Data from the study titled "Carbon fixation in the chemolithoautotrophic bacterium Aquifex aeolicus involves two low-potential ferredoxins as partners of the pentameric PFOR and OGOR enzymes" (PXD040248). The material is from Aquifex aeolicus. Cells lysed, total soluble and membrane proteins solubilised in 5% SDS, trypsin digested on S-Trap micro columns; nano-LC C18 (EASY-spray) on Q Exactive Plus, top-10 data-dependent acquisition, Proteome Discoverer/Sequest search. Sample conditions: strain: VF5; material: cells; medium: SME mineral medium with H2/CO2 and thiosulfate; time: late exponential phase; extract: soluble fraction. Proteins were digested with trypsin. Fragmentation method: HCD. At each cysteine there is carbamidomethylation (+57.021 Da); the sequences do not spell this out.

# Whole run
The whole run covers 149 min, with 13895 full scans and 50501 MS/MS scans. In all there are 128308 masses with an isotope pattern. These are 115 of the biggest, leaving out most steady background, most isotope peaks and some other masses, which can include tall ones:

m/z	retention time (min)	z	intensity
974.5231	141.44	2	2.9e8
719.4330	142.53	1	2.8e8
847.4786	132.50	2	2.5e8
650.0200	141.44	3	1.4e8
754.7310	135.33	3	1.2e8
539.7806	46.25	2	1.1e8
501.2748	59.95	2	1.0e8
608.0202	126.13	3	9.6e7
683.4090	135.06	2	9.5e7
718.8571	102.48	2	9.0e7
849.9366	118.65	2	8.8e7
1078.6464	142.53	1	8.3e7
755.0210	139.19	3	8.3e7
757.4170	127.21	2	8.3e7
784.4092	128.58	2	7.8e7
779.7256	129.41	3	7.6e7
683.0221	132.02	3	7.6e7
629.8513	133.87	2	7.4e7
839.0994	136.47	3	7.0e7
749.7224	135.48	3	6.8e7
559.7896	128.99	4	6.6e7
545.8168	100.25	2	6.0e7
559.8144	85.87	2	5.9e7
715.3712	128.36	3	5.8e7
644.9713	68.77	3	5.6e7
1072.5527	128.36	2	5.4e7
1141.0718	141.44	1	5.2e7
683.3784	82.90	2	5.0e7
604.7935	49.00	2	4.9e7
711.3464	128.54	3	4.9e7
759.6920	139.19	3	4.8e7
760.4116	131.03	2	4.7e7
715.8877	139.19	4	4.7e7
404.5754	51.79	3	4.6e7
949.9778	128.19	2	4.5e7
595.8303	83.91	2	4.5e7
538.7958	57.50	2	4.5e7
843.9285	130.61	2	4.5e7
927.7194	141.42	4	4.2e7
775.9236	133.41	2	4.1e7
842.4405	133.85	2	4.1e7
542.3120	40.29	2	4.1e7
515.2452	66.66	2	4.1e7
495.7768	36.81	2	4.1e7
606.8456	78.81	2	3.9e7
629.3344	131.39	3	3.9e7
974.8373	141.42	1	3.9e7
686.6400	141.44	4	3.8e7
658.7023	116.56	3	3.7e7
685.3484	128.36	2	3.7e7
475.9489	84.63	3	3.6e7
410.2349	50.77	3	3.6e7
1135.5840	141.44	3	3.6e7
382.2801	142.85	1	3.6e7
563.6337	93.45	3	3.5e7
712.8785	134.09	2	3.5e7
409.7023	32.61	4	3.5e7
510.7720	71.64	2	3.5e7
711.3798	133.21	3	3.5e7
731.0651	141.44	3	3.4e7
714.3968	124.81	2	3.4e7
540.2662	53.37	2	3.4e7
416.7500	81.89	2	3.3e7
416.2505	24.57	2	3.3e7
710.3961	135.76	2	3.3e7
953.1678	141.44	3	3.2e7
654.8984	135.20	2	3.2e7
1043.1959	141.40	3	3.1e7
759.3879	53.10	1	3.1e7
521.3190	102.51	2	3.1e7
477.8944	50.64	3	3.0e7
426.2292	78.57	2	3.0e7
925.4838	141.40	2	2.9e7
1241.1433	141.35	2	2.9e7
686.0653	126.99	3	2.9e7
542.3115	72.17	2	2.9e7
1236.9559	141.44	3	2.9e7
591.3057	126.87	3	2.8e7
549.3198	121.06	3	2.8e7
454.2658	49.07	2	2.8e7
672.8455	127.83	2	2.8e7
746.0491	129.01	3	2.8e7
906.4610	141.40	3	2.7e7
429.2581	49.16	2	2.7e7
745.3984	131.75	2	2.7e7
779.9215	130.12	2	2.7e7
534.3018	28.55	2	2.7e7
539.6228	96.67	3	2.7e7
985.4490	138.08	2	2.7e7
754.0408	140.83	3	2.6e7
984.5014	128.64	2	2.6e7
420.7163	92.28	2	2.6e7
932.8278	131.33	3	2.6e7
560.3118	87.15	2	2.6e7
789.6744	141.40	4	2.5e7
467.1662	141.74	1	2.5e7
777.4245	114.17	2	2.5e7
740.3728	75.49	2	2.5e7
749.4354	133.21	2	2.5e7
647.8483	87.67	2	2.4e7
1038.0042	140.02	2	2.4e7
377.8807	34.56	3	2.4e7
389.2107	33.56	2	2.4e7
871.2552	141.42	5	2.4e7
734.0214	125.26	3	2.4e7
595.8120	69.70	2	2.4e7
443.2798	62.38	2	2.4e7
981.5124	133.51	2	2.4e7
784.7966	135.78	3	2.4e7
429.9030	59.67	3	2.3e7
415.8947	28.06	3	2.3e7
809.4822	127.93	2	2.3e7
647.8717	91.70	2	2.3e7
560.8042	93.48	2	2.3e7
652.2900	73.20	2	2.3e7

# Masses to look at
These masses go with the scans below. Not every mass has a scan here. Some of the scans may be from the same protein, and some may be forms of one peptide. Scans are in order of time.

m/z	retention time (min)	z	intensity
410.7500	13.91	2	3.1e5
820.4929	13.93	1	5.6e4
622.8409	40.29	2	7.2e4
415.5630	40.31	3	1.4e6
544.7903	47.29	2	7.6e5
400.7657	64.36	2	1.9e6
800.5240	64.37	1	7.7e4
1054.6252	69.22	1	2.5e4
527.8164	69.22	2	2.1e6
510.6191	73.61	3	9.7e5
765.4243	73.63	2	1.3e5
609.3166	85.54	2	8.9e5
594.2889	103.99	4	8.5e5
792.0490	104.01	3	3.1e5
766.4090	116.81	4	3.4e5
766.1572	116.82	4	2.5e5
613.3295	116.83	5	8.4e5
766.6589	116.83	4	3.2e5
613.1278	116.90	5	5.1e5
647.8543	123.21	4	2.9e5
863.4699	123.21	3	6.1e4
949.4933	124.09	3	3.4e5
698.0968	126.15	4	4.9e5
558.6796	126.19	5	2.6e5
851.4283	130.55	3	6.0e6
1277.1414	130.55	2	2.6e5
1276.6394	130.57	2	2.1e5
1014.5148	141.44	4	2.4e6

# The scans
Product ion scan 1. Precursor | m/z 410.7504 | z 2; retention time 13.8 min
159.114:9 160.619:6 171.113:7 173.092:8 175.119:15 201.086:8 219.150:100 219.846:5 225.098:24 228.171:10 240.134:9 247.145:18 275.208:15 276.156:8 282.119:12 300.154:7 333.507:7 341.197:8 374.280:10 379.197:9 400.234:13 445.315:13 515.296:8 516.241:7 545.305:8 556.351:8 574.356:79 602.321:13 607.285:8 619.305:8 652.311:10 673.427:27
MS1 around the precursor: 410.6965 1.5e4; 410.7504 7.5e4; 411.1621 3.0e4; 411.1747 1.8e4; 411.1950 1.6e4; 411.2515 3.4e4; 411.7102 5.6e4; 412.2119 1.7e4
Candidate: FVEAVKK
Assignment confidence: 0.99
Next best: none found
From: mannose-1-phosphate guanylyltransferase (xanB, O66852)
Fragment ions:
159.114 9 none
160.619 6 none
171.113 7 int AV
173.092 8 int EA-28
175.119 15 none
201.086 8 int EA
219.150 100 a2
219.846 5 none
225.098 24 none
228.171 10 int VK
240.134 9 none
247.145 18 b2
275.208 15 y2
276.156 8 none
282.119 12 none
300.154 7 int VEA
333.507 7 none
341.197 8 none
374.280 10 y3
379.197 9 none
400.234 13 none
445.315 13 y4
515.296 8 none
516.241 7 none
545.305 8 none
556.351 8 y5-18
574.356 79 y5
602.321 13 none
607.285 8 none
619.305 8 none
652.311 10 none
673.427 27 y6

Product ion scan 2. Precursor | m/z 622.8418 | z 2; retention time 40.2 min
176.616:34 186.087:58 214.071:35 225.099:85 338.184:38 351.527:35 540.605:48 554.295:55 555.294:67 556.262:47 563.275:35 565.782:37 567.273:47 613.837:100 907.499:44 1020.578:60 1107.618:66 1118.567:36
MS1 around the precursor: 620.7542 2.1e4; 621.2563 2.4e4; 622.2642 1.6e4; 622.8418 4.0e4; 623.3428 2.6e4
Candidate: HSLFQETVKR
Assignment confidence: 0.90
Next best: none found
From: mannose-1-phosphate guanylyltransferase (xanB, O66852)
Fragment ions:
176.616 34 none
186.087 58 none
214.071 35 none
225.099 85 b2
338.184 38 b3
351.527 35 none
540.605 48 none
554.295 55 none
555.294 67 none
556.262 47 none
563.275 35 none
565.782 37 none
567.273 47 none
613.837 100 prec-18^2
907.499 44 y7
1020.578 60 y8
1107.618 66 y9
1118.567 36 none

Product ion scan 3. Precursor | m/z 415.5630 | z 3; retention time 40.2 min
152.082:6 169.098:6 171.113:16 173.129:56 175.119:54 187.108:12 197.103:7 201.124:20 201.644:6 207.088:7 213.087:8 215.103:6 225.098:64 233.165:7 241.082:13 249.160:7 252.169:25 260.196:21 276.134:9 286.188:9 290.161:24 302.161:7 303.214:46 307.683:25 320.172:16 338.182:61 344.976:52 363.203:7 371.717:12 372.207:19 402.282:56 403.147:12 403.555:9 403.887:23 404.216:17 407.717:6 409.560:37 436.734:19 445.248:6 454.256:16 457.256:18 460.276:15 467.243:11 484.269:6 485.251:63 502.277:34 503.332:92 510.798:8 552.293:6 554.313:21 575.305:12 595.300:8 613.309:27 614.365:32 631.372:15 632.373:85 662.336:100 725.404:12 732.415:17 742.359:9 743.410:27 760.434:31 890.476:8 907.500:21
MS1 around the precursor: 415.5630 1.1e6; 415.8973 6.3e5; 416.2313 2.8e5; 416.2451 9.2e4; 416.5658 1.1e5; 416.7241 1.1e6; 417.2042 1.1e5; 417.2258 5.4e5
The same neutral mass as scan 2, at another charge and at about the same time. Shared peaks include that scan's b2, b3 and y7.
Candidate: HSLFQETVKR
Assignment confidence: 0.99
Next best: none found
From: mannose-1-phosphate guanylyltransferase (xanB, O66852)
Fragment ions:
152.082 6 none
169.098 6 none
171.113 16 none
173.129 56 int SL-28
175.119 54 y1
187.108 12 none
197.103 7 a2
201.124 20 int SL
201.644 6 y3^2
207.088 7 b2-18
213.087 8 none
215.103 6 none
225.098 64 b2
233.165 7 none
241.082 13 none
249.160 7 none
252.169 25 y4^2
260.196 21 none
276.134 9 int FQ
286.188 9 y2-17
290.161 24 none
302.161 7 none
303.214 46 y2
307.683 25 y5-18^2
320.172 16 b3-18
338.182 61 b3
344.976 52 none
363.203 7 none
371.717 12 y6-18^2
372.207 19 y6-17^2
402.282 56 y3
403.147 12 none
403.555 9 none
403.887 23 none
404.216 17 none
407.717 6 none
409.560 37 prec-18^3
436.734 19 none
445.248 6 y7-18^2
454.256 16 y7^2
457.256 18 a4
460.276 15 none
467.243 11 b4-18
484.269 6 none
485.251 63 b4
502.277 34 y8-17^2
503.332 92 y4
510.798 8 y8^2
552.293 6 none
554.313 21 y9^2
575.305 12 none
595.300 8 b5-18
613.309 27 b5
614.365 32 y5-18
631.372 15 none
632.373 85 y5
662.336 100 none
725.404 12 none
732.415 17 none
742.359 9 b6
743.410 27 y6-17
760.434 31 y6
890.476 8 y7-17
907.500 21 y7

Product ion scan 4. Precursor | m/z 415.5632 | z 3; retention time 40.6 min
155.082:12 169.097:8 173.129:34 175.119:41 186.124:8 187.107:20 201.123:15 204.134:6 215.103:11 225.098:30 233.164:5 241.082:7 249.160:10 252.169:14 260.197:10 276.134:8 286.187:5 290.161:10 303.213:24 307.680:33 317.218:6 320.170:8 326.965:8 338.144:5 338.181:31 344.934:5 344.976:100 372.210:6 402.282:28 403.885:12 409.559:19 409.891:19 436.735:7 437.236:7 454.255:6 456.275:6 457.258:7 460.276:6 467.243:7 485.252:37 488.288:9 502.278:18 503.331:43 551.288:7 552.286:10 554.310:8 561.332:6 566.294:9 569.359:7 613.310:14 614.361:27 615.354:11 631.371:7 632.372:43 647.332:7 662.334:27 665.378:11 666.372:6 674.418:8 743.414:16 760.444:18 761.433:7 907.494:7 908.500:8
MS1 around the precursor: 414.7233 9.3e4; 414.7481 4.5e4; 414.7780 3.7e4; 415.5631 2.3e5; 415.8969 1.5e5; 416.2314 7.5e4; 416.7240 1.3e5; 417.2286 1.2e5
Same precursor as scan 3 and at about the same time. The peaks in common include that scan's y2, y3, y4, y4^2, y5, y7, y7^2 and y9^2.
Candidate: HSLFQETVKR
Assignment confidence: 0.99
Next best: none found
From: mannose-1-phosphate guanylyltransferase (xanB, O66852)
Fragment ions:
155.082 12 none
169.097 8 none
173.129 34 int SL-28
175.119 41 y1
186.124 8 none
187.107 20 none
201.123 15 int SL
204.134 6 none
215.103 11 none
225.098 30 b2
233.164 5 none
241.082 7 none
249.160 10 none
252.169 14 y4^2
260.197 10 none
276.134 8 int FQ
286.187 5 y2-17
290.161 10 none
303.213 24 y2
307.680 33 y5-18^2
317.218 6 none
320.170 8 b3-18
326.965 8 none
338.144 5 none
338.181 31 b3
344.934 5 none
344.976 100 none
372.210 6 y6-17^2
402.282 28 y3
403.885 12 none
409.559 19 prec-18^3
409.891 19 prec-17^3
436.735 7 none
437.236 7 none
454.255 6 y7^2
456.275 6 none
457.258 7 a4
460.276 6 none
467.243 7 b4-18
485.252 37 b4
488.288 9 none
502.278 18 y8-17^2
503.331 43 y4
551.288 7 none
552.286 10 none
554.310 8 y9^2
561.332 6 none
566.294 9 none
569.359 7 none
613.310 14 b5
614.361 27 y5-18
615.354 11 y5-17
631.371 7 none
632.372 43 y5
647.332 7 none
662.334 27 none
665.378 11 none
666.372 6 none
674.418 8 none
743.414 16 y6-17
760.444 18 none
761.433 7 none
907.494 7 y7
908.500 8 y7 13C

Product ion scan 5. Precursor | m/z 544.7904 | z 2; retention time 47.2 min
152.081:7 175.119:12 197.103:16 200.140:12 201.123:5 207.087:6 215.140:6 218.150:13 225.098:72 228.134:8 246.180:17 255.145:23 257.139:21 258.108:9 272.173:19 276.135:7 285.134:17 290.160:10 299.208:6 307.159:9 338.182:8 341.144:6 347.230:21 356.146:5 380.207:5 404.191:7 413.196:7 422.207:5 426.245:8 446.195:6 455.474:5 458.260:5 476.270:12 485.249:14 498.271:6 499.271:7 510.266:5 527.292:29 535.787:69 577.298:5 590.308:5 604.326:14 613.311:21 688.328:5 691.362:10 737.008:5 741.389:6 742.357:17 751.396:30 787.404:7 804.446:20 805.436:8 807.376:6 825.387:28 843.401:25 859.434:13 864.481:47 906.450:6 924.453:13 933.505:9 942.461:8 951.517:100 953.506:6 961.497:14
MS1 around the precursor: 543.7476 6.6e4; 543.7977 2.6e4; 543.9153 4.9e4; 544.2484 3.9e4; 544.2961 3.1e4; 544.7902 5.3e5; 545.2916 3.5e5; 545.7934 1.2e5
Compared with scan 3, the neutral mass is about 156.10 Da lighter. Shared peaks include scan 3's b2, b3, b4, b5 and b6. Shifted by that mass: scan 3's y3 to 246.180 (y2 here), y4 to 347.230 (y3 here), y5 to 476.270 (y4 here), y6 to 604.326 (y5 here), y7 to 751.396 (y6 here).
Candidate: HSLFQETVK
Assignment confidence: 0.99
Next best: none found
From: mannose-1-phosphate guanylyltransferase (xanB, O66852)
Fragment ions:
152.081 7 none
175.119 12 none
197.103 16 a2
200.140 12 none
201.123 5 int SL
207.087 6 b2-18
215.140 6 none
218.150 13 none
225.098 72 b2
228.134 8 none
246.180 17 y2
255.145 23 none
257.139 21 none
258.108 9 int QE
272.173 19 none
276.135 7 int FQ
285.134 17 none
290.160 10 none
299.208 6 none
307.159 9 b5^2
338.182 8 b3
341.144 6 none
347.230 21 y3
356.146 5 none
380.207 5 none
404.191 7 none
413.196 7 b7-18^2
422.207 5 b7^2
426.245 8 none
446.195 6 none
455.474 5 none
458.260 5 y4-18
476.270 12 y4
485.249 14 b4
498.271 6 none
499.271 7 none
510.266 5 none
527.292 29 none
535.787 69 prec-18^2
577.298 5 none
590.308 5 none
604.326 14 y5
613.311 21 b5
688.328 5 none
691.362 10 none
737.008 5 none
741.389 6 none
742.357 17 b6
751.396 30 y6
787.404 7 none
804.446 20 none
805.436 8 none
807.376 6 none
825.387 28 b7-18
843.401 25 b7
859.434 13 none
864.481 47 y7
906.450 6 none
924.453 13 b8-18
933.505 9 y8-18
942.461 8 b8
951.517 100 y8
953.506 6 none
961.497 14 none

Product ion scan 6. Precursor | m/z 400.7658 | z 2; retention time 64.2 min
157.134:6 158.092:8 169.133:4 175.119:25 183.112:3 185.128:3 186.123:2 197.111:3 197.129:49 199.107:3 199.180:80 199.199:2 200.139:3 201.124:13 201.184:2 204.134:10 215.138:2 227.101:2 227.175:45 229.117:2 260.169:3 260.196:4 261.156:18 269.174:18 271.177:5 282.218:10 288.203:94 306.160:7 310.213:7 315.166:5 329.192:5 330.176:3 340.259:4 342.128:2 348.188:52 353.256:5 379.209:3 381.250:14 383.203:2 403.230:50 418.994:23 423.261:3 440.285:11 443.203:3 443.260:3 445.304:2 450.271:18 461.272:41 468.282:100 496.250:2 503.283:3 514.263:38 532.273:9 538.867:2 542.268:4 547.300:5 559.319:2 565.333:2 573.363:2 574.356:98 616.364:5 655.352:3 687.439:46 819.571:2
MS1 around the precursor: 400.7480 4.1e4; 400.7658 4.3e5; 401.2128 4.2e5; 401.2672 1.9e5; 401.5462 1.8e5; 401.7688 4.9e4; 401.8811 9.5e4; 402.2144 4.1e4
Candidate: ILILSGGK
Assignment confidence: 0.99
Next best: none found
From: mannose-1-phosphate guanylyltransferase (xanB, O66852)
Fragment ions:
157.134 6 none
158.092 8 none
169.133 4 none
175.119 25 none
183.112 3 none
185.128 3 none
186.123 2 y2-18
197.111 3 none
197.129 49 none
199.107 3 none
199.180 80 a2
199.199 2 none
200.139 3 none
201.124 13 none
201.184 2 none
204.134 10 y2
215.138 2 none
227.101 2 none
227.175 45 b2
229.117 2 none
260.169 3 none
260.196 4 none
261.156 18 y3
269.174 18 none
271.177 5 none
282.218 10 none
288.203 94 none
306.160 7 none
310.213 7 none
315.166 5 int LSGG
329.192 5 none
330.176 3 y4-18
340.259 4 b3
342.128 2 none
348.188 52 y4
353.256 5 none
379.209 3 none
381.250 14 none
383.203 2 none
403.230 50 none
418.994 23 none
423.261 3 none
440.285 11 none
443.203 3 none
443.260 3 y5-18
445.304 2 none
450.271 18 none
461.272 41 y5
468.282 100 none
496.250 2 none
503.283 3 none
514.263 38 none
532.273 9 none
538.867 2 none
542.268 4 none
547.300 5 none
559.319 2 none
565.333 2 none
573.363 2 none
574.356 98 y6
616.364 5 none
655.352 3 none
687.439 46 y7
819.571 2 none

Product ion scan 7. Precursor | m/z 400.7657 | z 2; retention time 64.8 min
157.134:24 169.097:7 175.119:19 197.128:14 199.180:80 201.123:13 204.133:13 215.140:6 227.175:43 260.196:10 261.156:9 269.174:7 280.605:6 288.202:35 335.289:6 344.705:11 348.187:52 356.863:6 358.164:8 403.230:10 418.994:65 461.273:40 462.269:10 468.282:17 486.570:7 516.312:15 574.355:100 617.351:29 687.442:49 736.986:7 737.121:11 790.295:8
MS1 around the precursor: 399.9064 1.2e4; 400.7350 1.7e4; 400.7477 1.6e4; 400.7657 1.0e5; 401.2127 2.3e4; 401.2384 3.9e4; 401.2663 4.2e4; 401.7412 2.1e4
Same precursor as scan 6. Recurring here: that scan's b2, y2, y3, y4, y5, y6 and y7.
Candidate: ILILSGGK
Assignment confidence: 0.99
Next best: none found
From: mannose-1-phosphate guanylyltransferase (xanB, O66852)
Fragment ions:
157.134 24 none
169.097 7 none
175.119 19 none
197.128 14 none
199.180 80 a2
201.123 13 int LS
204.133 13 y2
215.140 6 none
227.175 43 b2
260.196 10 none
261.156 9 y3
269.174 7 none
280.605 6 none
288.202 35 none
335.289 6 none
344.705 11 none
348.187 52 y4
356.863 6 none
358.164 8 none
403.230 10 none
418.994 65 none
461.273 40 y5
462.269 10 none
468.282 17 none
486.570 7 none
516.312 15 none
574.355 100 y6
617.351 29 none
687.442 49 y7
736.986 7 none
737.121 11 none
790.295 8 none

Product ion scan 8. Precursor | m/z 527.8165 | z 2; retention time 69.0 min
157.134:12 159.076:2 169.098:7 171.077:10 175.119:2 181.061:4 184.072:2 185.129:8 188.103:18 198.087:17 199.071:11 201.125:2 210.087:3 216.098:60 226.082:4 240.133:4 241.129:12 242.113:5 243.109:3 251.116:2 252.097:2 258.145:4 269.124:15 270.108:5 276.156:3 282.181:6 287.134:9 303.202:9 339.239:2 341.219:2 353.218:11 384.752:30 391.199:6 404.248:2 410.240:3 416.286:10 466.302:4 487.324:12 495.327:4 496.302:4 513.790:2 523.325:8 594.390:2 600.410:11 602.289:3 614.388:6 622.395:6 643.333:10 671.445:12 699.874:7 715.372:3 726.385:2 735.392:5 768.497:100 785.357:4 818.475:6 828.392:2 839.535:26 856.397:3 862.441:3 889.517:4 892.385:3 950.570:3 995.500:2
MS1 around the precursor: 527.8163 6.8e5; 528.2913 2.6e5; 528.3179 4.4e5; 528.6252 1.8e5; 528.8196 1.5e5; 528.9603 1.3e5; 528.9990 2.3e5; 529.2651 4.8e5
Candidate: NTAPAIALGVK
Assignment confidence: 0.99
Next best: none found
From: mannose-1-phosphate guanylyltransferase (xanB, O66852)
Fragment ions:
157.134 12 int AI-28
159.076 2 none
169.098 7 int AP
171.077 10 none
175.119 2 none
181.061 4 none
184.072 2 none
185.129 8 int AI
188.103 18 a2
198.087 17 b2-18
199.071 11 b2-17
201.125 2 none
210.087 3 none
216.098 60 b2
226.082 4 none
240.133 4 int APA
241.129 12 none
242.113 5 none
243.109 3 none
251.116 2 none
252.097 2 none
258.145 4 none
269.124 15 b3-18
270.108 5 b3-17
276.156 3 none
282.181 6 int PAI
287.134 9 b3
303.202 9 y3
339.239 2 none
341.219 2 int ALGV
353.218 11 int APAI
384.752 30 y8^2
391.199 6 none
404.248 2 none
410.240 3 none
416.286 10 y4
466.302 4 int PAIAL
487.324 12 y5
495.327 4 none
496.302 4 none
513.790 2 none
523.325 8 int PAIALG
594.390 2 none
600.410 11 y6
602.289 3 none
614.388 6 none
622.395 6 none
643.333 10 none
671.445 12 y7
699.874 7 none
715.372 3 none
726.385 2 none
735.392 5 none
768.497 100 y8
785.357 4 none
818.475 6 none
828.392 2 none
839.535 26 y9
856.397 3 none
862.441 3 none
889.517 4 none
892.385 3 none
950.570 3 none
995.500 2 none

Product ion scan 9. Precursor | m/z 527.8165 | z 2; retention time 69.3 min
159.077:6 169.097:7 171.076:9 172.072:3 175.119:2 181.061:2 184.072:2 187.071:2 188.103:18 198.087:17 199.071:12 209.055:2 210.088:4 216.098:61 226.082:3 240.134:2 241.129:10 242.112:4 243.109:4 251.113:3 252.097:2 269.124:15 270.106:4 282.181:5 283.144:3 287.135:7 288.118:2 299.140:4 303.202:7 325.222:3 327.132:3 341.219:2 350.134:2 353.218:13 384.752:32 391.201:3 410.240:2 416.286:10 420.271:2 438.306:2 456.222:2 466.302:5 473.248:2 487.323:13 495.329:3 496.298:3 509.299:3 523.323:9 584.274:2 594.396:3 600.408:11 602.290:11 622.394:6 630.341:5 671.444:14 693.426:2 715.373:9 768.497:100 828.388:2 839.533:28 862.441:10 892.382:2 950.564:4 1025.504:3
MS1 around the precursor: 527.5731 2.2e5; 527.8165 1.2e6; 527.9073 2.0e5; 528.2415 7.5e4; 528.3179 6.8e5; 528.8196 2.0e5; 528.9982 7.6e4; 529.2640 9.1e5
Same precursor as scan 8 and at about the same time. Recurring here: scan 8's y3, y4, y5, y6, y7, y8, y8^2 and y9.
Candidate: NTAPAIALGVK
Assignment confidence: 0.99
Next best: none found
From: mannose-1-phosphate guanylyltransferase (xanB, O66852)
Fragment ions:
159.077 6 none
169.097 7 int AP
171.076 9 none
172.072 3 none
175.119 2 none
181.061 2 none
184.072 2 none
187.071 2 none
188.103 18 a2
198.087 17 b2-18
199.071 12 b2-17
209.055 2 none
210.088 4 none
216.098 61 b2
226.082 3 none
240.134 2 int APA
241.129 10 none
242.112 4 none
243.109 4 none
251.113 3 none
252.097 2 none
269.124 15 b3-18
270.106 4 b3-17
282.181 5 int PAI
283.144 3 none
287.135 7 b3
288.118 2 none
299.140 4 none
303.202 7 y3
325.222 3 none
327.132 3 none
341.219 2 int ALGV
350.134 2 none
353.218 13 int APAI
384.752 32 y8^2
391.201 3 none
410.240 2 none
416.286 10 y4
420.271 2 y9^2
438.306 2 none
456.222 2 none
466.302 5 int PAIAL
473.248 2 none
487.323 13 y5
495.329 3 none
496.298 3 none
509.299 3 none
523.323 9 int PAIALG
584.274 2 none
594.396 3 none
600.408 11 y6
602.290 11 none
622.394 6 none
630.341 5 none
671.444 14 y7
693.426 2 none
715.373 9 none
768.497 100 y8
828.388 2 none
839.533 28 y9
862.441 10 none
892.382 2 none
950.564 4 none
1025.504 3 none

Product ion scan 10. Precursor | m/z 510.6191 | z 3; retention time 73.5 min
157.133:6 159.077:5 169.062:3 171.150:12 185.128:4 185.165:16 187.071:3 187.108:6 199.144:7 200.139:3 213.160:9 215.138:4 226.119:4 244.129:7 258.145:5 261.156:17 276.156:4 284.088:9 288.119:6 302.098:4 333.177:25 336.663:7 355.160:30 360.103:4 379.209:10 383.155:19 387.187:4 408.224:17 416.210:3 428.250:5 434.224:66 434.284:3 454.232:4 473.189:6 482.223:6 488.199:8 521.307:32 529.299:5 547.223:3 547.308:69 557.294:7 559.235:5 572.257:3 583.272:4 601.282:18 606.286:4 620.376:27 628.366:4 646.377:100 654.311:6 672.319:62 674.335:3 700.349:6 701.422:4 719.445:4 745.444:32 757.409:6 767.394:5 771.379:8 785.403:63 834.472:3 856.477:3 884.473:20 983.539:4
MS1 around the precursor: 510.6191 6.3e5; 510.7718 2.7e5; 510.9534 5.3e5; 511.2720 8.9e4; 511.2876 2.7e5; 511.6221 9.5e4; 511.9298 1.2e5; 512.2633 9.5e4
Candidate: LAKDEDIVVITGEK
Assignment confidence: 0.99
Next best: none found
From: mannose-1-phosphate guanylyltransferase (xanB, O66852)
Fragment ions:
157.133 6 a2
159.077 5 int TG
169.062 3 none
171.150 12 int VV-28
185.128 4 b2
185.165 16 int IV-28
187.071 3 none
187.108 6 none
199.144 7 int VV
200.139 3 int AK
213.160 9 int IV
215.138 4 int IT
226.119 4 none
244.129 7 int KD
258.145 5 y2-18
261.156 17 none
276.156 4 y2
284.088 9 none
288.119 6 int TGE
302.098 4 none
333.177 25 y3
336.663 7 b6^2
355.160 30 none
360.103 4 int DED
379.209 10 none
383.155 19 none
387.187 4 none
408.224 17 none
416.210 3 y4-18
428.250 5 b4
434.224 66 y4
434.284 3 none
454.232 4 none
473.189 6 int DEDI
482.223 6 none
488.199 8 int KDED
521.307 32 none
529.299 5 y5-18
547.223 3 none
547.308 69 y5
557.294 7 b5
559.235 5 none
572.257 3 none
583.272 4 none
601.282 18 none
606.286 4 none
620.376 27 none
628.366 4 y6-18
646.377 100 y6
654.311 6 b6-18
672.319 62 b6
674.335 3 none
700.349 6 none
701.422 4 none
719.445 4 none
745.444 32 y7
757.409 6 a7
767.394 5 b7-18
771.379 8 none
785.403 63 b7
834.472 3 none
856.477 3 a8
884.473 20 b8
983.539 4 b9
Probable co-eluting peptide: EGDVVLFNK [z=2] - b2 187.071; y2 261.156; b3 302.098; y3 408.224; y4 521.307; y5 620.376; y6 719.445; y7 834.472

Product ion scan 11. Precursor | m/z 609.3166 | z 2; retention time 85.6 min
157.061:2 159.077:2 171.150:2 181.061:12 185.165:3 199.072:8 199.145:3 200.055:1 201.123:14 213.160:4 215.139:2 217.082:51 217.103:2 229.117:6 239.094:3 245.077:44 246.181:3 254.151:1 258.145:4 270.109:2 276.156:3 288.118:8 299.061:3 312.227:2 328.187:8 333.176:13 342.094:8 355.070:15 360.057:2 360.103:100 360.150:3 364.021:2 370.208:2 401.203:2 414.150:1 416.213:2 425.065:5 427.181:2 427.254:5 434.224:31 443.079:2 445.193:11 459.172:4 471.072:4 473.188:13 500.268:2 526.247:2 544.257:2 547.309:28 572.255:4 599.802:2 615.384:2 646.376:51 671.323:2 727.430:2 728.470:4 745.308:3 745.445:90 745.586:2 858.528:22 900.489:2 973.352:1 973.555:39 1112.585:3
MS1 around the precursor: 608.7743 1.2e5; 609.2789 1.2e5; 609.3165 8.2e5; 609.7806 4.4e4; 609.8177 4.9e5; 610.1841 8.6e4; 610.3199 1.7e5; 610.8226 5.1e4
Compared with scan 10, the neutral mass is about 312.22 Da lighter. Recurring here: scan 10's y2, y3, y4, y5, y6 and y7. Moved by the same mass: scan 10's b5 to 245.077 (b2 here), b6 to 360.103 (b3 here), b7 to 473.188 (b4 here), b8 to 572.255 (b5 here), b9 to 671.323 (b6 here).
Candidate: DEDIVVITGEK
Assignment confidence: 0.99
Next best: none found
From: mannose-1-phosphate guanylyltransferase (xanB, O66852)
Fragment ions:
157.061 2 none
159.077 2 int TG
171.150 2 int VV-28
181.061 12 none
185.165 3 int IV-28
199.072 8 none
199.145 3 int VV
200.055 1 none
201.123 14 int DI-28
213.160 4 int IV
215.139 2 int IT
217.082 51 a2
217.103 2 none
229.117 6 int DI
239.094 3 none
245.077 44 b2
246.181 3 none
254.151 1 none
258.145 4 y2-18
270.109 2 int TGE-18
276.156 3 y2
288.118 8 int TGE
299.061 3 none
312.227 2 int IVV
328.187 8 int DIV
333.176 13 y3
342.094 8 b3-18
355.070 15 none
360.057 2 none
360.103 100 b3
360.150 3 none
364.021 2 none
370.208 2 none
401.203 2 int ITGE
414.150 1 none
416.213 2 y4-18
425.065 5 none
427.181 2 none
427.254 5 int DIVV
434.224 31 y4
443.079 2 none
445.193 11 a4
459.172 4 none
471.072 4 none
473.188 13 b4
500.268 2 none
526.247 2 none
544.257 2 a5
547.309 28 y5
572.255 4 b5
599.802 2 none
615.384 2 none
646.376 51 y6
671.323 2 b6
727.430 2 y7-18
728.470 4 none
745.308 3 none
745.445 90 y7
745.586 2 none
858.528 22 y8
900.489 2 none
973.352 1 none
973.555 39 y9
1112.585 3 none

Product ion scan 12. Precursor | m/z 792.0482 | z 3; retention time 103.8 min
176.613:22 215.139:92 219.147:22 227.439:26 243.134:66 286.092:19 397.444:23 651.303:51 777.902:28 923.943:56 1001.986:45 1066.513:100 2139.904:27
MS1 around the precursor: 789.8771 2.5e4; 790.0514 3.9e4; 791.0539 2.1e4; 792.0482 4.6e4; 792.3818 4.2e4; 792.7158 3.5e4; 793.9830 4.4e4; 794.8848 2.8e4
Candidate: LEEGVYEIEKFEEKPDYEK
Assignment confidence: 0.90
Next best: none found
From: mannose-1-phosphate guanylyltransferase (xanB, O66852)
Fragment ions:
176.613 22 none
215.139 92 a2
219.147 22 none
227.439 26 none
243.134 66 b2
286.092 19 none
397.444 23 none
651.303 51 y5
777.902 28 y12^2
923.943 56 y14^2
1001.986 45 y16^2
1066.513 100 y17^2
2139.904 27 none

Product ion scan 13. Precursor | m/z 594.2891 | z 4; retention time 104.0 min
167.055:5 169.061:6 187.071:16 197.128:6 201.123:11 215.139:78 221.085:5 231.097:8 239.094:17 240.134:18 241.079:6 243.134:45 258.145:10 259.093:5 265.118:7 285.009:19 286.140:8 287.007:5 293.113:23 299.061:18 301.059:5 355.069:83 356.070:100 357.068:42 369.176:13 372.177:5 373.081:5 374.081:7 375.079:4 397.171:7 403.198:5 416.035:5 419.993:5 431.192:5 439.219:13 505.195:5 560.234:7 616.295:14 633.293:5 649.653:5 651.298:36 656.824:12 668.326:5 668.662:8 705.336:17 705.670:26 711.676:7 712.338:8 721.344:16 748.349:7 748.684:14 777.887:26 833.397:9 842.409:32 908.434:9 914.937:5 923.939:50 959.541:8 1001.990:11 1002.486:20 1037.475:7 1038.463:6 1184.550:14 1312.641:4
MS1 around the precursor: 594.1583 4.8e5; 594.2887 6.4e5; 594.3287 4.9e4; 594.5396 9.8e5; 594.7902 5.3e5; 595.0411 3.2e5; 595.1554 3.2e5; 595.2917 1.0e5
The same neutral mass as scan 12, at another charge and at about the same time. The peaks in common include scan 12's b2, y5, y12^2, y14^2 and y16^2.
Candidate: LEEGVYEIEKFEEKPDYEK
Assignment confidence: 0.99
Next best: none found
From: mannose-1-phosphate guanylyltransferase (xanB, O66852)
Fragment ions:
167.055 5 none
169.061 6 int EG-18
187.071 16 int EG
197.128 6 none
201.123 11 none
215.139 78 a2
221.085 5 none
231.097 8 int EE-28
239.094 17 none
240.134 18 none
241.079 6 int EE-18
243.134 45 b2
258.145 10 y2-18
259.093 5 int EE
265.118 7 int YE-28
285.009 19 none
286.140 8 int EGV
287.007 5 none
293.113 23 int YE
299.061 18 none
301.059 5 none
355.069 83 none
356.070 100 none
357.068 42 none
369.176 13 none
372.177 5 b3
373.081 5 none
374.081 7 none
375.079 4 none
397.171 7 none
403.198 5 none
416.035 5 none
419.993 5 none
431.192 5 none
439.219 13 y3
505.195 5 int PDYE
560.234 7 none
616.295 14 y14^3
633.293 5 y5-18
649.653 5 none
651.298 36 y5
656.824 12 y10^2
668.326 5 y16^3
668.662 8 y16^3 13C
705.336 17 none
705.670 26 none
711.676 7 none
712.338 8 y11-18^2
721.344 16 y11^2
748.349 7 none
748.684 14 none
777.887 26 y12^2
833.397 9 y13-18^2
842.409 32 y13^2
908.434 9 y7
914.937 5 y14-18^2
923.939 50 y14^2
959.541 8 none
1001.990 11 y16^2
1002.486 20 y16^2 13C
1037.475 7 y8
1038.463 6 none
1184.550 14 y9
1312.641 4 y10

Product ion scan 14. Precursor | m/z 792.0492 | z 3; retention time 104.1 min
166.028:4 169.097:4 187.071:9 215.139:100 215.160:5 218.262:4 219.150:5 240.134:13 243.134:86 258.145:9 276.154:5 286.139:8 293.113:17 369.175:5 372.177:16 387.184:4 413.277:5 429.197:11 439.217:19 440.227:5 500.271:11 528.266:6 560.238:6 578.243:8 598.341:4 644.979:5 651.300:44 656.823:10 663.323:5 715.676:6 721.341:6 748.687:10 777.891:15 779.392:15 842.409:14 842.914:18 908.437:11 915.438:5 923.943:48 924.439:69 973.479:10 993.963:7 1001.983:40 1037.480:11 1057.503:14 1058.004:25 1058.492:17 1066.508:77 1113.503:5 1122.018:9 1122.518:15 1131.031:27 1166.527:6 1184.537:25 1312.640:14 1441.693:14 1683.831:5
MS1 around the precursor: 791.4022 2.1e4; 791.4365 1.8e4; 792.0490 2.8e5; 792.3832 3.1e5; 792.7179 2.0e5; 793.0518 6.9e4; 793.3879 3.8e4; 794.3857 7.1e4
Same neutral mass as scan 13, in a different charge state and at about the same time. Recurring here: that scan's y9, y10, y10^2, y11^2, y12^2, y13^2, y14^2 and y16^2.
Candidate: LEEGVYEIEKFEEKPDYEK
Assignment confidence: 0.99
Next best: none found
From: mannose-1-phosphate guanylyltransferase (xanB, O66852)
Fragment ions:
166.028 4 none
169.097 4 none
187.071 9 int EG
215.139 100 a2
215.160 5 none
218.262 4 none
219.150 5 none
240.134 13 none
243.134 86 b2
258.145 9 y2-18
276.154 5 y2
286.139 8 int EGV
293.113 17 int YE
369.175 5 int EEK-18
372.177 16 b3
387.184 4 int EEK
413.277 5 none
429.197 11 b4
439.217 19 y3
440.227 5 none
500.271 11 a5
528.266 6 b5
560.238 6 none
578.243 8 none
598.341 4 none
644.979 5 none
651.300 44 y5
656.823 10 y10^2
663.323 5 none
715.676 6 none
721.341 6 y11^2
748.687 10 none
777.891 15 y12^2
779.392 15 y6
842.409 14 y13^2
842.914 18 y13^2 13C
908.437 11 y7
915.438 5 b8-18
923.943 48 y14^2
924.439 69 y14^2 13C
973.479 10 y15^2
993.963 7 none
1001.983 40 y16^2
1037.480 11 y8
1057.503 14 y17-18^2
1058.004 25 y17-17^2
1058.492 17 none
1066.508 77 y17^2
1113.503 5 none
1122.018 9 y18-18^2
1122.518 15 y18-17^2
1131.031 27 y18^2
1166.527 6 y9-18
1184.537 25 y9
1312.640 14 y10
1441.693 14 y11
1683.831 5 y13

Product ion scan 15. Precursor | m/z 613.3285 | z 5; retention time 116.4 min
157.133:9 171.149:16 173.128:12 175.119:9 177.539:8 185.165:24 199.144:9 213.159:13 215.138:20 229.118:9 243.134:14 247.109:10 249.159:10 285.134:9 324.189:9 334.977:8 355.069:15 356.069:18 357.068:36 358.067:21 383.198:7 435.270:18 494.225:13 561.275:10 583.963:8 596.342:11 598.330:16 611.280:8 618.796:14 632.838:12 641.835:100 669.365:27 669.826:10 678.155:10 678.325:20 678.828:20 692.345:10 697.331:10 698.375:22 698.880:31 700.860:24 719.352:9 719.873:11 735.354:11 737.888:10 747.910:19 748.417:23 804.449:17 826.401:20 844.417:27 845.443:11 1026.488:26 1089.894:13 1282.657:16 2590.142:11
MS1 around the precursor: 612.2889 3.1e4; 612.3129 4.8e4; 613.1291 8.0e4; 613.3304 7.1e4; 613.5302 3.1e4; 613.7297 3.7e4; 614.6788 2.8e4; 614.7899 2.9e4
Candidate: YLIHSETPPSETVLVLPSDHLIKDTEK selected as M+1
Assignment confidence: 0.60
Next best: none found
From: mannose-1-phosphate guanylyltransferase (xanB, O66852), if the peptide is right
Fragment ions:
157.133 9 none
171.149 16 none
173.128 12 none
175.119 9 none
177.539 8 none
185.165 24 none
199.144 9 none
213.159 13 none
215.138 20 none
229.118 9 none
243.134 14 none
247.109 10 none
249.159 10 a2
285.134 9 none
324.189 9 none
334.977 8 none
355.069 15 none
356.069 18 none
357.068 36 none
358.067 21 none
383.198 7 none
435.270 18 none
494.225 13 none
561.275 10 none
583.963 8 none
596.342 11 none
598.330 16 none
611.280 8 none
618.796 14 b11-18^2
632.838 12 none
641.835 100 y11^2
669.365 27 none
669.826 10 none
678.155 10 none
678.325 20 b12^2
678.828 20 b12^2 13C
692.345 10 none
697.331 10 none
698.375 22 y12^2
698.880 31 y12^2 13C
700.860 24 none
719.352 9 none
719.873 11 none
735.354 11 none
737.888 10 none
747.910 19 y13^2
748.417 23 y13^2 13C
804.449 17 y14^2
826.401 20 b7-18
844.417 27 b7
845.443 11 none
1026.488 26 none
1089.894 13 none
1282.657 16 y11
2590.142 11 none

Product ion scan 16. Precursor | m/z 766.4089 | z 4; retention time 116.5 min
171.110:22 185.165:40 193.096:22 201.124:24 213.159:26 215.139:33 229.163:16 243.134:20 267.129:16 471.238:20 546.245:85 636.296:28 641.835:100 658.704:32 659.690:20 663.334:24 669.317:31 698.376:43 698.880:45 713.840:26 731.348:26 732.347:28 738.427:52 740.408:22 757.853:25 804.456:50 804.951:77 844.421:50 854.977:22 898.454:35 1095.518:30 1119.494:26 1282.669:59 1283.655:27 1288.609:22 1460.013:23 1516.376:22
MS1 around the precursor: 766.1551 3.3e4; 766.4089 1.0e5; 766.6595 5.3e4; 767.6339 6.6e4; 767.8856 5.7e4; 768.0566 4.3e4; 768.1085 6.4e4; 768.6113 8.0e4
Candidate: YLIHSETPPSETVLVLPSDHLIKDTEK selected as M+1
Assignment confidence: 0.60
Next best: none found
From: mannose-1-phosphate guanylyltransferase (xanB, O66852), if the peptide is right
Fragment ions:
171.110 22 none
185.165 40 none
193.096 22 none
201.124 24 none
213.159 26 none
215.139 33 none
229.163 16 none
243.134 20 none
267.129 16 none
471.238 20 b8^2
546.245 85 none
636.296 28 none
641.835 100 y11^2
658.704 32 none
659.690 20 none
663.334 24 none
669.317 31 b12-18^2
698.376 43 y12^2
698.880 45 y12^2 13C
713.840 26 none
731.348 26 none
732.347 28 none
738.427 52 none
740.408 22 none
757.853 25 none
804.456 50 y14^2
804.951 77 y14^2 13C
844.421 50 b7
854.977 22 none
898.454 35 none
1095.518 30 none
1119.494 26 none
1282.669 59 y11
1283.655 27 none
1288.609 22 none
1460.013 23 none
1516.376 22 none

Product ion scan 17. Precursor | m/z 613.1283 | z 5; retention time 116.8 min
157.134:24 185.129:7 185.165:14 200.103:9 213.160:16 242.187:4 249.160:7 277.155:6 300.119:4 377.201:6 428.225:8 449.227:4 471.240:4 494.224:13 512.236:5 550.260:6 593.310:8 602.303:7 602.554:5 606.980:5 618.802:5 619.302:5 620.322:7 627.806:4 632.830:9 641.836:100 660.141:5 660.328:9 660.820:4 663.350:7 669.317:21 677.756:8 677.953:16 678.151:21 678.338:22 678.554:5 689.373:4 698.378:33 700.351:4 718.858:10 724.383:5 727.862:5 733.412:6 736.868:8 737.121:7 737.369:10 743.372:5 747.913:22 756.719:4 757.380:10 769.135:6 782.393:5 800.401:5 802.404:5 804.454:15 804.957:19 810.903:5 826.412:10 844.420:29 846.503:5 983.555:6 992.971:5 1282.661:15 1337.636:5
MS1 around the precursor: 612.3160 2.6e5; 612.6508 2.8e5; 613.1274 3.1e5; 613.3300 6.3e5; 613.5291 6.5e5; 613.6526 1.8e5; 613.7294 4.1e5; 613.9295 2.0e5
Candidate: YLIHSETPPSETVLVLPSDHLIKDTEK
Assignment confidence: 0.99
Next best: none found
From: mannose-1-phosphate guanylyltransferase (xanB, O66852)
Fragment ions:
157.134 24 none
185.129 7 none
185.165 14 int VL-28
200.103 9 none
213.160 16 int VL
242.187 4 int IK
249.160 7 a2
277.155 6 b2
300.119 4 int PSD
377.201 6 y3
428.225 8 y11^3
449.227 4 none
471.240 4 b8^2
494.224 13 none
512.236 5 int PPSET
550.260 6 int PSDHL
593.310 8 y10^2
602.303 7 none
602.554 5 none
606.980 5 none
618.802 5 b11-18^2
619.302 5 b11-18^2 13C
620.322 7 y5
627.806 4 b11^2
632.830 9 y11-18^2
641.836 100 y11^2
660.141 5 none
660.328 9 none
660.820 4 none
663.350 7 int PSDHLI
669.317 21 b12-18^2
677.756 8 none
677.953 16 none
678.151 21 none
678.338 22 none
678.554 5 none
689.373 4 y12-18^2
698.378 33 y12^2
700.351 4 none
718.858 10 b13-18^2
724.383 5 none
727.862 5 b13^2
733.412 6 y6
736.868 8 none
737.121 7 none
737.369 10 none
743.372 5 b6
747.913 22 y13^2
756.719 4 none
757.380 10 none
769.135 6 none
782.393 5 none
800.401 5 none
802.404 5 none
804.454 15 y14^2
804.957 19 y14^2 13C
810.903 5 none
826.412 10 b7-18
844.420 29 b7
846.503 5 none
983.555 6 y8
992.971 5 none
1282.661 15 y11
1337.636 5 b12-18

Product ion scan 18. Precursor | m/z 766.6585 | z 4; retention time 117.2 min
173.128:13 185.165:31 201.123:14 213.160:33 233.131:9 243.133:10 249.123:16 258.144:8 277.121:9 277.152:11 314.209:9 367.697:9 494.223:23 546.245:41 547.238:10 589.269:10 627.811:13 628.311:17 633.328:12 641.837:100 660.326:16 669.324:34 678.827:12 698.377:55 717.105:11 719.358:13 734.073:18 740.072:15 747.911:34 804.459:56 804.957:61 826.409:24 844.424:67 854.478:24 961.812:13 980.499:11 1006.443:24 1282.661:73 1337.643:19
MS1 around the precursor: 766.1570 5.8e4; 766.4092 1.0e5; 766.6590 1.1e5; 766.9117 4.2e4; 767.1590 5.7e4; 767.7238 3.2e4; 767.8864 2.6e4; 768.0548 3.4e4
Candidate: YLIHSETPPSETVLVLPSDHLIKDTEK selected as M+2
Assignment confidence: 0.90
Next best: none found
From: mannose-1-phosphate guanylyltransferase (xanB, O66852)
Fragment ions:
173.128 13 int TV-28
185.165 31 int VL-28
201.123 14 int TV
213.160 33 int VL
233.131 9 none
243.133 10 none
249.123 16 none
258.144 8 y2-18
277.121 9 none
277.152 11 b2
314.209 9 int TVL
367.697 9 none
494.223 23 none
546.245 41 none
547.238 10 none
589.269 10 none
627.811 13 b11^2
628.311 17 b11^2 13C
633.328 12 y11-17^2
641.837 100 y11^2
660.326 16 none
669.324 34 b12-18^2
678.827 12 none
698.377 55 y12^2
717.105 11 none
719.358 13 none
734.073 18 none
740.072 15 y20^3
747.911 34 y13^2
804.459 56 y14^2
804.957 61 y14^2 13C
826.409 24 b7-18
844.424 67 b7
854.478 24 none
961.812 13 none
980.499 11 none
1006.443 24 none
1282.661 73 y11
1337.643 19 b12-18

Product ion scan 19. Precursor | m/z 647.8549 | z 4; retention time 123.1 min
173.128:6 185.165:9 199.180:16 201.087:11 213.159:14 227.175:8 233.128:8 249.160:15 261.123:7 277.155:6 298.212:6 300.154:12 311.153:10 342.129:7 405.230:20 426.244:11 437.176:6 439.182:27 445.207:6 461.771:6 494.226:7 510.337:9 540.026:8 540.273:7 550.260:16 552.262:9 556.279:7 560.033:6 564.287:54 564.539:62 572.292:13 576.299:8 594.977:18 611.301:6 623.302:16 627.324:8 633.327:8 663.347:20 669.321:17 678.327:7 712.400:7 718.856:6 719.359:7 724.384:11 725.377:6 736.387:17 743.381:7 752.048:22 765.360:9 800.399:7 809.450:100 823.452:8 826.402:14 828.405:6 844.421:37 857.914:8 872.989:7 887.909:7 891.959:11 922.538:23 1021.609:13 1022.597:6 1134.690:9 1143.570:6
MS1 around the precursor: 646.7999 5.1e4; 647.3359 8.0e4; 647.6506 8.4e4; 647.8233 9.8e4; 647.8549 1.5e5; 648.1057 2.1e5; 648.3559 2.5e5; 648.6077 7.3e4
Relative to scan 17, this peptide measures about 473.21 Da lighter. Recurring here: that scan's b2, b6 and b7. Moved by the same mass, divided by the ion's charge: scan 17's y8 to 510.337 (y4 here), y11 to 809.450 (y7 here), y11^2 to 405.230 (y7^2 here), y12^2 to 461.771 (y8^2 here).
Candidate: YLIHSETPPSETVLVLPSDHLIK
Assignment confidence: 0.90
Next best: none found
From: mannose-1-phosphate guanylyltransferase (xanB, O66852)
Fragment ions:
173.128 6 none
185.165 9 none
199.180 16 none
201.087 11 none
213.159 14 none
227.175 8 none
233.128 8 none
249.160 15 a2
261.123 7 none
277.155 6 b2
298.212 6 none
300.154 12 none
311.153 10 none
342.129 7 none
405.230 20 y7^2
426.244 11 none
437.176 6 int PSDH
439.182 27 none
445.207 6 none
461.771 6 y8^2
494.226 7 none
510.337 9 y4
540.026 8 none
540.273 7 none
550.260 16 int PSDHL
552.262 9 none
556.279 7 none
560.033 6 none
564.287 54 none
564.539 62 none
572.292 13 none
576.299 8 none
594.977 18 none
611.301 6 int PPSETV
623.302 16 none
627.324 8 none
633.327 8 none
663.347 20 int PSDHLI
669.321 17 b12-18^2
678.327 7 b12^2
712.400 7 y6
718.856 6 b13-18^2
719.359 7 b13-18^2 13C
724.384 11 none
725.377 6 none
736.387 17 none
743.381 7 b6
752.048 22 none
765.360 9 none
800.399 7 none
809.450 100 y7
823.452 8 none
826.402 14 b7-18
828.405 6 none
844.421 37 b7
857.914 8 none
872.989 7 y16^2
887.909 7 none
891.959 11 none
922.538 23 y8
1021.609 13 y9
1022.597 6 none
1134.690 9 y10
1143.570 6 none

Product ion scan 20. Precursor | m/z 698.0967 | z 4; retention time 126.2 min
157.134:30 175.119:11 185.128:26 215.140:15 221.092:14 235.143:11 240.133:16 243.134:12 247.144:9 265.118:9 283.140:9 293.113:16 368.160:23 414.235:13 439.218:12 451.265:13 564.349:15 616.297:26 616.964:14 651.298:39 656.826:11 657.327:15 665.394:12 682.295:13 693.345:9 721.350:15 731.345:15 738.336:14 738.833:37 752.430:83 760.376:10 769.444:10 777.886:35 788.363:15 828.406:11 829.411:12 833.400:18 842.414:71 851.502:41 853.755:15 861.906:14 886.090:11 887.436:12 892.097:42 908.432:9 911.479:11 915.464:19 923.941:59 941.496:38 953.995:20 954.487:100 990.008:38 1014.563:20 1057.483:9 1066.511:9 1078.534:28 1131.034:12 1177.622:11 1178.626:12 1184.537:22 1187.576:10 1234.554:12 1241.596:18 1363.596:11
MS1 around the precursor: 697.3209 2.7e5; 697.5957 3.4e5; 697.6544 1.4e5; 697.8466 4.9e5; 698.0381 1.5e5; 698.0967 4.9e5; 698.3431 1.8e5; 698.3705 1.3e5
Candidate: LN(deam)GKLEEGVYEIEKFEEKPDYEK selected as M+2
Assignment confidence: 0.90
Next best: none found
From: mannose-1-phosphate guanylyltransferase (xanB, O66852)
Fragment ions:
157.134 30 none
175.119 11 none
185.128 26 none
215.140 15 none
221.092 14 none
235.143 11 none
240.133 16 none
243.134 12 none
247.144 9 none
265.118 9 none
283.140 9 none
293.113 16 none
368.160 23 none
414.235 13 b4
439.218 12 y3
451.265 13 none
564.349 15 none
616.297 26 y14^3
616.964 14 none
651.298 39 y5
656.826 11 y10^2
657.327 15 y10^2 13C
665.394 12 none
682.295 13 none
693.345 9 prec-17^4
721.350 15 y11^2
731.345 15 none
738.336 14 none
738.833 37 none
752.430 83 none
760.376 10 none
769.444 10 none
777.886 35 y12^2
788.363 15 none
828.406 11 none
829.411 12 none
833.400 18 y13-18^2
842.414 71 b8
851.502 41 none
853.755 15 y21^3
861.906 14 none
886.090 11 none
887.436 12 none
892.097 42 y22^3
908.432 9 y7
911.479 11 none
915.464 19 none
923.941 59 y14^2
941.496 38 b9
953.995 20 none
954.487 100 none
990.008 38 none
1014.563 20 none
1057.483 9 none
1066.511 9 y17^2
1078.534 28 none
1131.034 12 y18^2
1177.622 11 none
1178.626 12 none
1184.537 22 y9
1187.576 10 y19^2
1234.554 12 none
1241.596 18 none
1363.596 11 none

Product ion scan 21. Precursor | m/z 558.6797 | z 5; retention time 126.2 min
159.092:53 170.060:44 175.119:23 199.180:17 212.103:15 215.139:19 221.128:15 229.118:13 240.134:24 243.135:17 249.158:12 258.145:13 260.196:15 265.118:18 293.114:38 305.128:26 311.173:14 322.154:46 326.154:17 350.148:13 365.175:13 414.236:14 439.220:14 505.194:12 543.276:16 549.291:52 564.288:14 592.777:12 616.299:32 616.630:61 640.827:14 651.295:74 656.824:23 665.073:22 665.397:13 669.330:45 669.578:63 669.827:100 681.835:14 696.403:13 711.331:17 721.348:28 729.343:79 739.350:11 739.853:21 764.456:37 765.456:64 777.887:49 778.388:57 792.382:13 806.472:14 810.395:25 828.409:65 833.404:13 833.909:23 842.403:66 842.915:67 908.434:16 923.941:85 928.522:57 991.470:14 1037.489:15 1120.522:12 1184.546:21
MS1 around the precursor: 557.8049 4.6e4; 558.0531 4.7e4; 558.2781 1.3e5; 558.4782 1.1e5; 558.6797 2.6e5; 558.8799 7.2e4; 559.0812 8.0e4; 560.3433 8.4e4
Candidate: LN(deam)GKLEEGVYEIEKFEEKPDYEK selected as M+2
Assignment confidence: 0.90
Next best: none found
From: mannose-1-phosphate guanylyltransferase (xanB, O66852)
Fragment ions:
159.092 53 none
170.060 44 none
175.119 23 none
199.180 17 none
212.103 15 none
215.139 19 none
221.128 15 none
229.118 13 b2
240.134 24 none
243.135 17 none
249.158 12 none
258.145 13 a3
260.196 15 none
265.118 18 none
293.114 38 none
305.128 26 none
311.173 14 none
322.154 46 none
326.154 17 y5^2
350.148 13 none
365.175 13 none
414.236 14 b4
439.220 14 y3
505.194 12 int PDYE
543.276 16 none
549.291 52 none
564.288 14 none
592.777 12 y9^2
616.299 32 y14^3
616.630 61 y14^3 13C
640.827 14 none
651.295 74 y5
656.824 23 y10^2
665.073 22 none
665.397 13 none
669.330 45 none
669.578 63 none
669.827 100 none
681.835 14 none
696.403 13 none
711.331 17 y17^3
721.348 28 y11^2
729.343 79 none
739.350 11 none
739.853 21 none
764.456 37 none
765.456 64 none
777.887 49 y12^2
778.388 57 y12^2 13C
792.382 13 none
806.472 14 none
810.395 25 none
828.409 65 none
833.404 13 y13-18^2
833.909 23 y13-18^2 13C
842.403 66 y13^2
842.915 67 none
908.434 16 y7
923.941 85 y14^2
928.522 57 none
991.470 14 none
1037.489 15 y8
1120.522 12 none
1184.546 21 y9

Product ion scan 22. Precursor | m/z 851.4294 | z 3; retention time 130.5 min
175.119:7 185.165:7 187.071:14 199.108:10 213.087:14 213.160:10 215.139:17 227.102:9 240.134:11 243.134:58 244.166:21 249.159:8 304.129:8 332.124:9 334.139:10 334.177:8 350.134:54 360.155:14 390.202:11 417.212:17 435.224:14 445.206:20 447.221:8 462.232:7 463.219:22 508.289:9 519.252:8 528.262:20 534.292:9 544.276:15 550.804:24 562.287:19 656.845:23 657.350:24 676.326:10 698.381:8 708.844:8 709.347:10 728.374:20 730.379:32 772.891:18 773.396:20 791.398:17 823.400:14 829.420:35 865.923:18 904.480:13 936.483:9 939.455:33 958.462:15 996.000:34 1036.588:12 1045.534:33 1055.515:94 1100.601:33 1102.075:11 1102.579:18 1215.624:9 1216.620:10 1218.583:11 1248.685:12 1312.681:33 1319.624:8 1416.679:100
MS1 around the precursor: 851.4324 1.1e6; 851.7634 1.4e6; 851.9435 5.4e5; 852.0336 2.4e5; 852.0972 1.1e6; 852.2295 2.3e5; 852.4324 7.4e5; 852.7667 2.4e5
Candidate: EGYIVLFGEKPTYPETGYGYIR
Assignment confidence: 0.99
Next best: none found
From: mannose-1-phosphate guanylyltransferase (xanB, O66852)
Fragment ions:
175.119 7 y1
185.165 7 int IV-28
187.071 14 b2
199.108 10 int PT
213.087 14 none
213.160 10 int IV
215.139 17 none
227.102 9 int PE
240.134 11 none
243.134 58 none
244.166 21 none
249.159 8 none
304.129 8 none
332.124 9 b3-18
334.139 10 int FGE
334.177 8 int GYI
350.134 54 b3
360.155 14 none
390.202 11 none
417.212 17 none
435.224 14 a4
445.206 20 b4-18
447.221 8 int LFGE
462.232 7 int FGEK
463.219 22 b4
508.289 9 y4
519.252 8 y9-18^2
528.262 20 y9^2
534.292 9 a5
544.276 15 b5-18
550.804 24 none
562.287 19 b5
656.845 23 none
657.350 24 none
676.326 10 none
698.381 8 none
708.844 8 y12^2
709.347 10 y12^2 13C
728.374 20 y6
730.379 32 none
772.891 18 y13^2
773.396 20 y13^2 13C
791.398 17 none
823.400 14 none
829.420 35 y7
865.923 18 y15^2
904.480 13 none
936.483 9 none
939.455 33 y16^2
958.462 15 y8
996.000 34 y17^2
1036.588 12 none
1045.534 33 y18^2
1055.515 94 y9
1100.601 33 none
1102.075 11 y19^2
1102.579 18 y19^2 13C
1215.624 9 none
1216.620 10 b11-17
1218.583 11 y10
1248.685 12 none
1312.681 33 none
1319.624 8 y11
1416.679 100 y12
Probable co-eluting peptide: LEFPDPVISM(ox)AIEPK [z=2] - b2 243.134; y2 244.166; b3 390.202; y7 791.398; y8 904.480; y10 1100.601; y11 1215.624; y12 1312.681

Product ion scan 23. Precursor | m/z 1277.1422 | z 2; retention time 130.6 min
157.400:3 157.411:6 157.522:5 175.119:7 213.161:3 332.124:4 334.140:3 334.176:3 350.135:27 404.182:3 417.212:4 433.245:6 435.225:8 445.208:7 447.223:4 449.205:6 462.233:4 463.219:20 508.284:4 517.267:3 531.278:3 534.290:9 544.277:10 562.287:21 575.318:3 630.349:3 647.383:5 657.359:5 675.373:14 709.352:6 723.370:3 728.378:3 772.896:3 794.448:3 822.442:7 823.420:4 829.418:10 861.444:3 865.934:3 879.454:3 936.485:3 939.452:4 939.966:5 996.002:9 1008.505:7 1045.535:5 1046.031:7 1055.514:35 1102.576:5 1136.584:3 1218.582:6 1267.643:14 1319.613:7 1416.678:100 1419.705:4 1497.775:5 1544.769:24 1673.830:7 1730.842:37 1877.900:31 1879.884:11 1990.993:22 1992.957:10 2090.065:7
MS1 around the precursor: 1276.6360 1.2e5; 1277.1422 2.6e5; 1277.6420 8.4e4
Candidate: EGYIVLFGEKPTYPETGYGYIR selected as M+1
Assignment confidence: 0.99
Next best: none found
From: mannose-1-phosphate guanylyltransferase (xanB, O66852)
Fragment ions:
157.400 3 none
157.411 6 none
157.522 5 none
175.119 7 y1
213.161 3 int IV
332.124 4 b3-18
334.140 3 int FGE
334.176 3 int GYI
350.135 27 b3
404.182 3 none
417.212 4 none
433.245 6 int GYIV
435.225 8 a4
445.208 7 b4-18
447.223 4 int LFGE
449.205 6 none
462.233 4 int FGEK
463.219 20 b4
508.284 4 y4
517.267 3 none
531.278 3 none
534.290 9 a5
544.277 10 b5-18
562.287 21 b5
575.318 3 none
630.349 3 none
647.383 5 none
657.359 5 b6-18
675.373 14 b6
709.352 6 none
723.370 3 none
728.378 3 y6
772.896 3 y13^2
794.448 3 a7
822.442 7 b7
823.420 4 none
829.418 10 y7
861.444 3 b8-18
865.934 3 y15^2
879.454 3 b8
936.485 3 none
939.452 4 y16^2
939.966 5 none
996.002 9 y17^2
1008.505 7 b9
1045.535 5 y18^2
1046.031 7 y18^2 13C
1055.514 35 y9
1102.576 5 none
1136.584 3 b10
1218.582 6 y10
1267.643 14 prec-18^2
1319.613 7 y11
1416.678 100 y12
1419.705 4 none
1497.775 5 b13
1544.769 24 y13
1673.830 7 y14
1730.842 37 y15
1877.900 31 y16
1879.884 11 none
1990.993 22 y17
1992.957 10 none
2090.065 7 y18

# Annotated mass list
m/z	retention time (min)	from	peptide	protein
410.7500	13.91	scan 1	FVEAVKK	xanB
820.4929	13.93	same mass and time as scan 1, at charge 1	FVEAVKK	xanB
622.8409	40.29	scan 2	HSLFQETVKR	xanB
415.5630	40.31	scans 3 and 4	HSLFQETVKR	xanB
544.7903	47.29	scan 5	HSLFQETVK	xanB
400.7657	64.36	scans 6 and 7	ILILSGGK	xanB
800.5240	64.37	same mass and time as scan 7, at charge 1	ILILSGGK	xanB
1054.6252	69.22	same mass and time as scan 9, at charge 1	NTAPAIALGVK	xanB
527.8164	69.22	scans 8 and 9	NTAPAIALGVK	xanB
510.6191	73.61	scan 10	LAKDEDIVVITGEK	xanB
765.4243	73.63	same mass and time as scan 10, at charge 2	LAKDEDIVVITGEK	xanB
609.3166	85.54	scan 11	DEDIVVITGEK	xanB
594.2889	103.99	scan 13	LEEGVYEIEKFEEKPDYEK	xanB
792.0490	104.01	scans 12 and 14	LEEGVYEIEKFEEKPDYEK	xanB
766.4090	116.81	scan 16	YLIHSETPPSETVLVLPSDHLIKDTEK selected as M+1 (uncertain)	xanB, if the peptide is right
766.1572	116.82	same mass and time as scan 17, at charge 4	YLIHSETPPSETVLVLPSDHLIKDTEK	xanB
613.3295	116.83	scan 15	YLIHSETPPSETVLVLPSDHLIKDTEK selected as M+1 (uncertain)	xanB, if the peptide is right
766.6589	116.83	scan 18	YLIHSETPPSETVLVLPSDHLIKDTEK selected as M+2	xanB
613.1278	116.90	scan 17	YLIHSETPPSETVLVLPSDHLIKDTEK	xanB
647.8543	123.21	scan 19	YLIHSETPPSETVLVLPSDHLIK	xanB
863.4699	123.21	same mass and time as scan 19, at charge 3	YLIHSETPPSETVLVLPSDHLIK	xanB
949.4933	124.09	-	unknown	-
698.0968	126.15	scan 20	LN(deam)GKLEEGVYEIEKFEEKPDYEK selected as M+2	xanB
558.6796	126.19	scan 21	LN(deam)GKLEEGVYEIEKFEEKPDYEK selected as M+2	xanB
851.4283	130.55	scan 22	EGYIVLFGEKPTYPETGYGYIR	xanB
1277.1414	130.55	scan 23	EGYIVLFGEKPTYPETGYGYIR selected as M+1	xanB
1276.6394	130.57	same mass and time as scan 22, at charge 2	EGYIVLFGEKPTYPETGYGYIR	xanB
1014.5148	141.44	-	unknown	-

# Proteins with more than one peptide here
- Scans 1, 2, 3, 4, 5, 6, 7, 8, 9, 10, 11, 12, 13, 14, 17, 18, 19, 20, 21, 22 and 23: 12 peptides of mannose-1-phosphate guanylyltransferase (xanB, O66852). These scans cover residues 3-10, 33-42, 46-59, 86-130 and 137-181 of its 453 residues. Scans 15 and 16 may belong here too.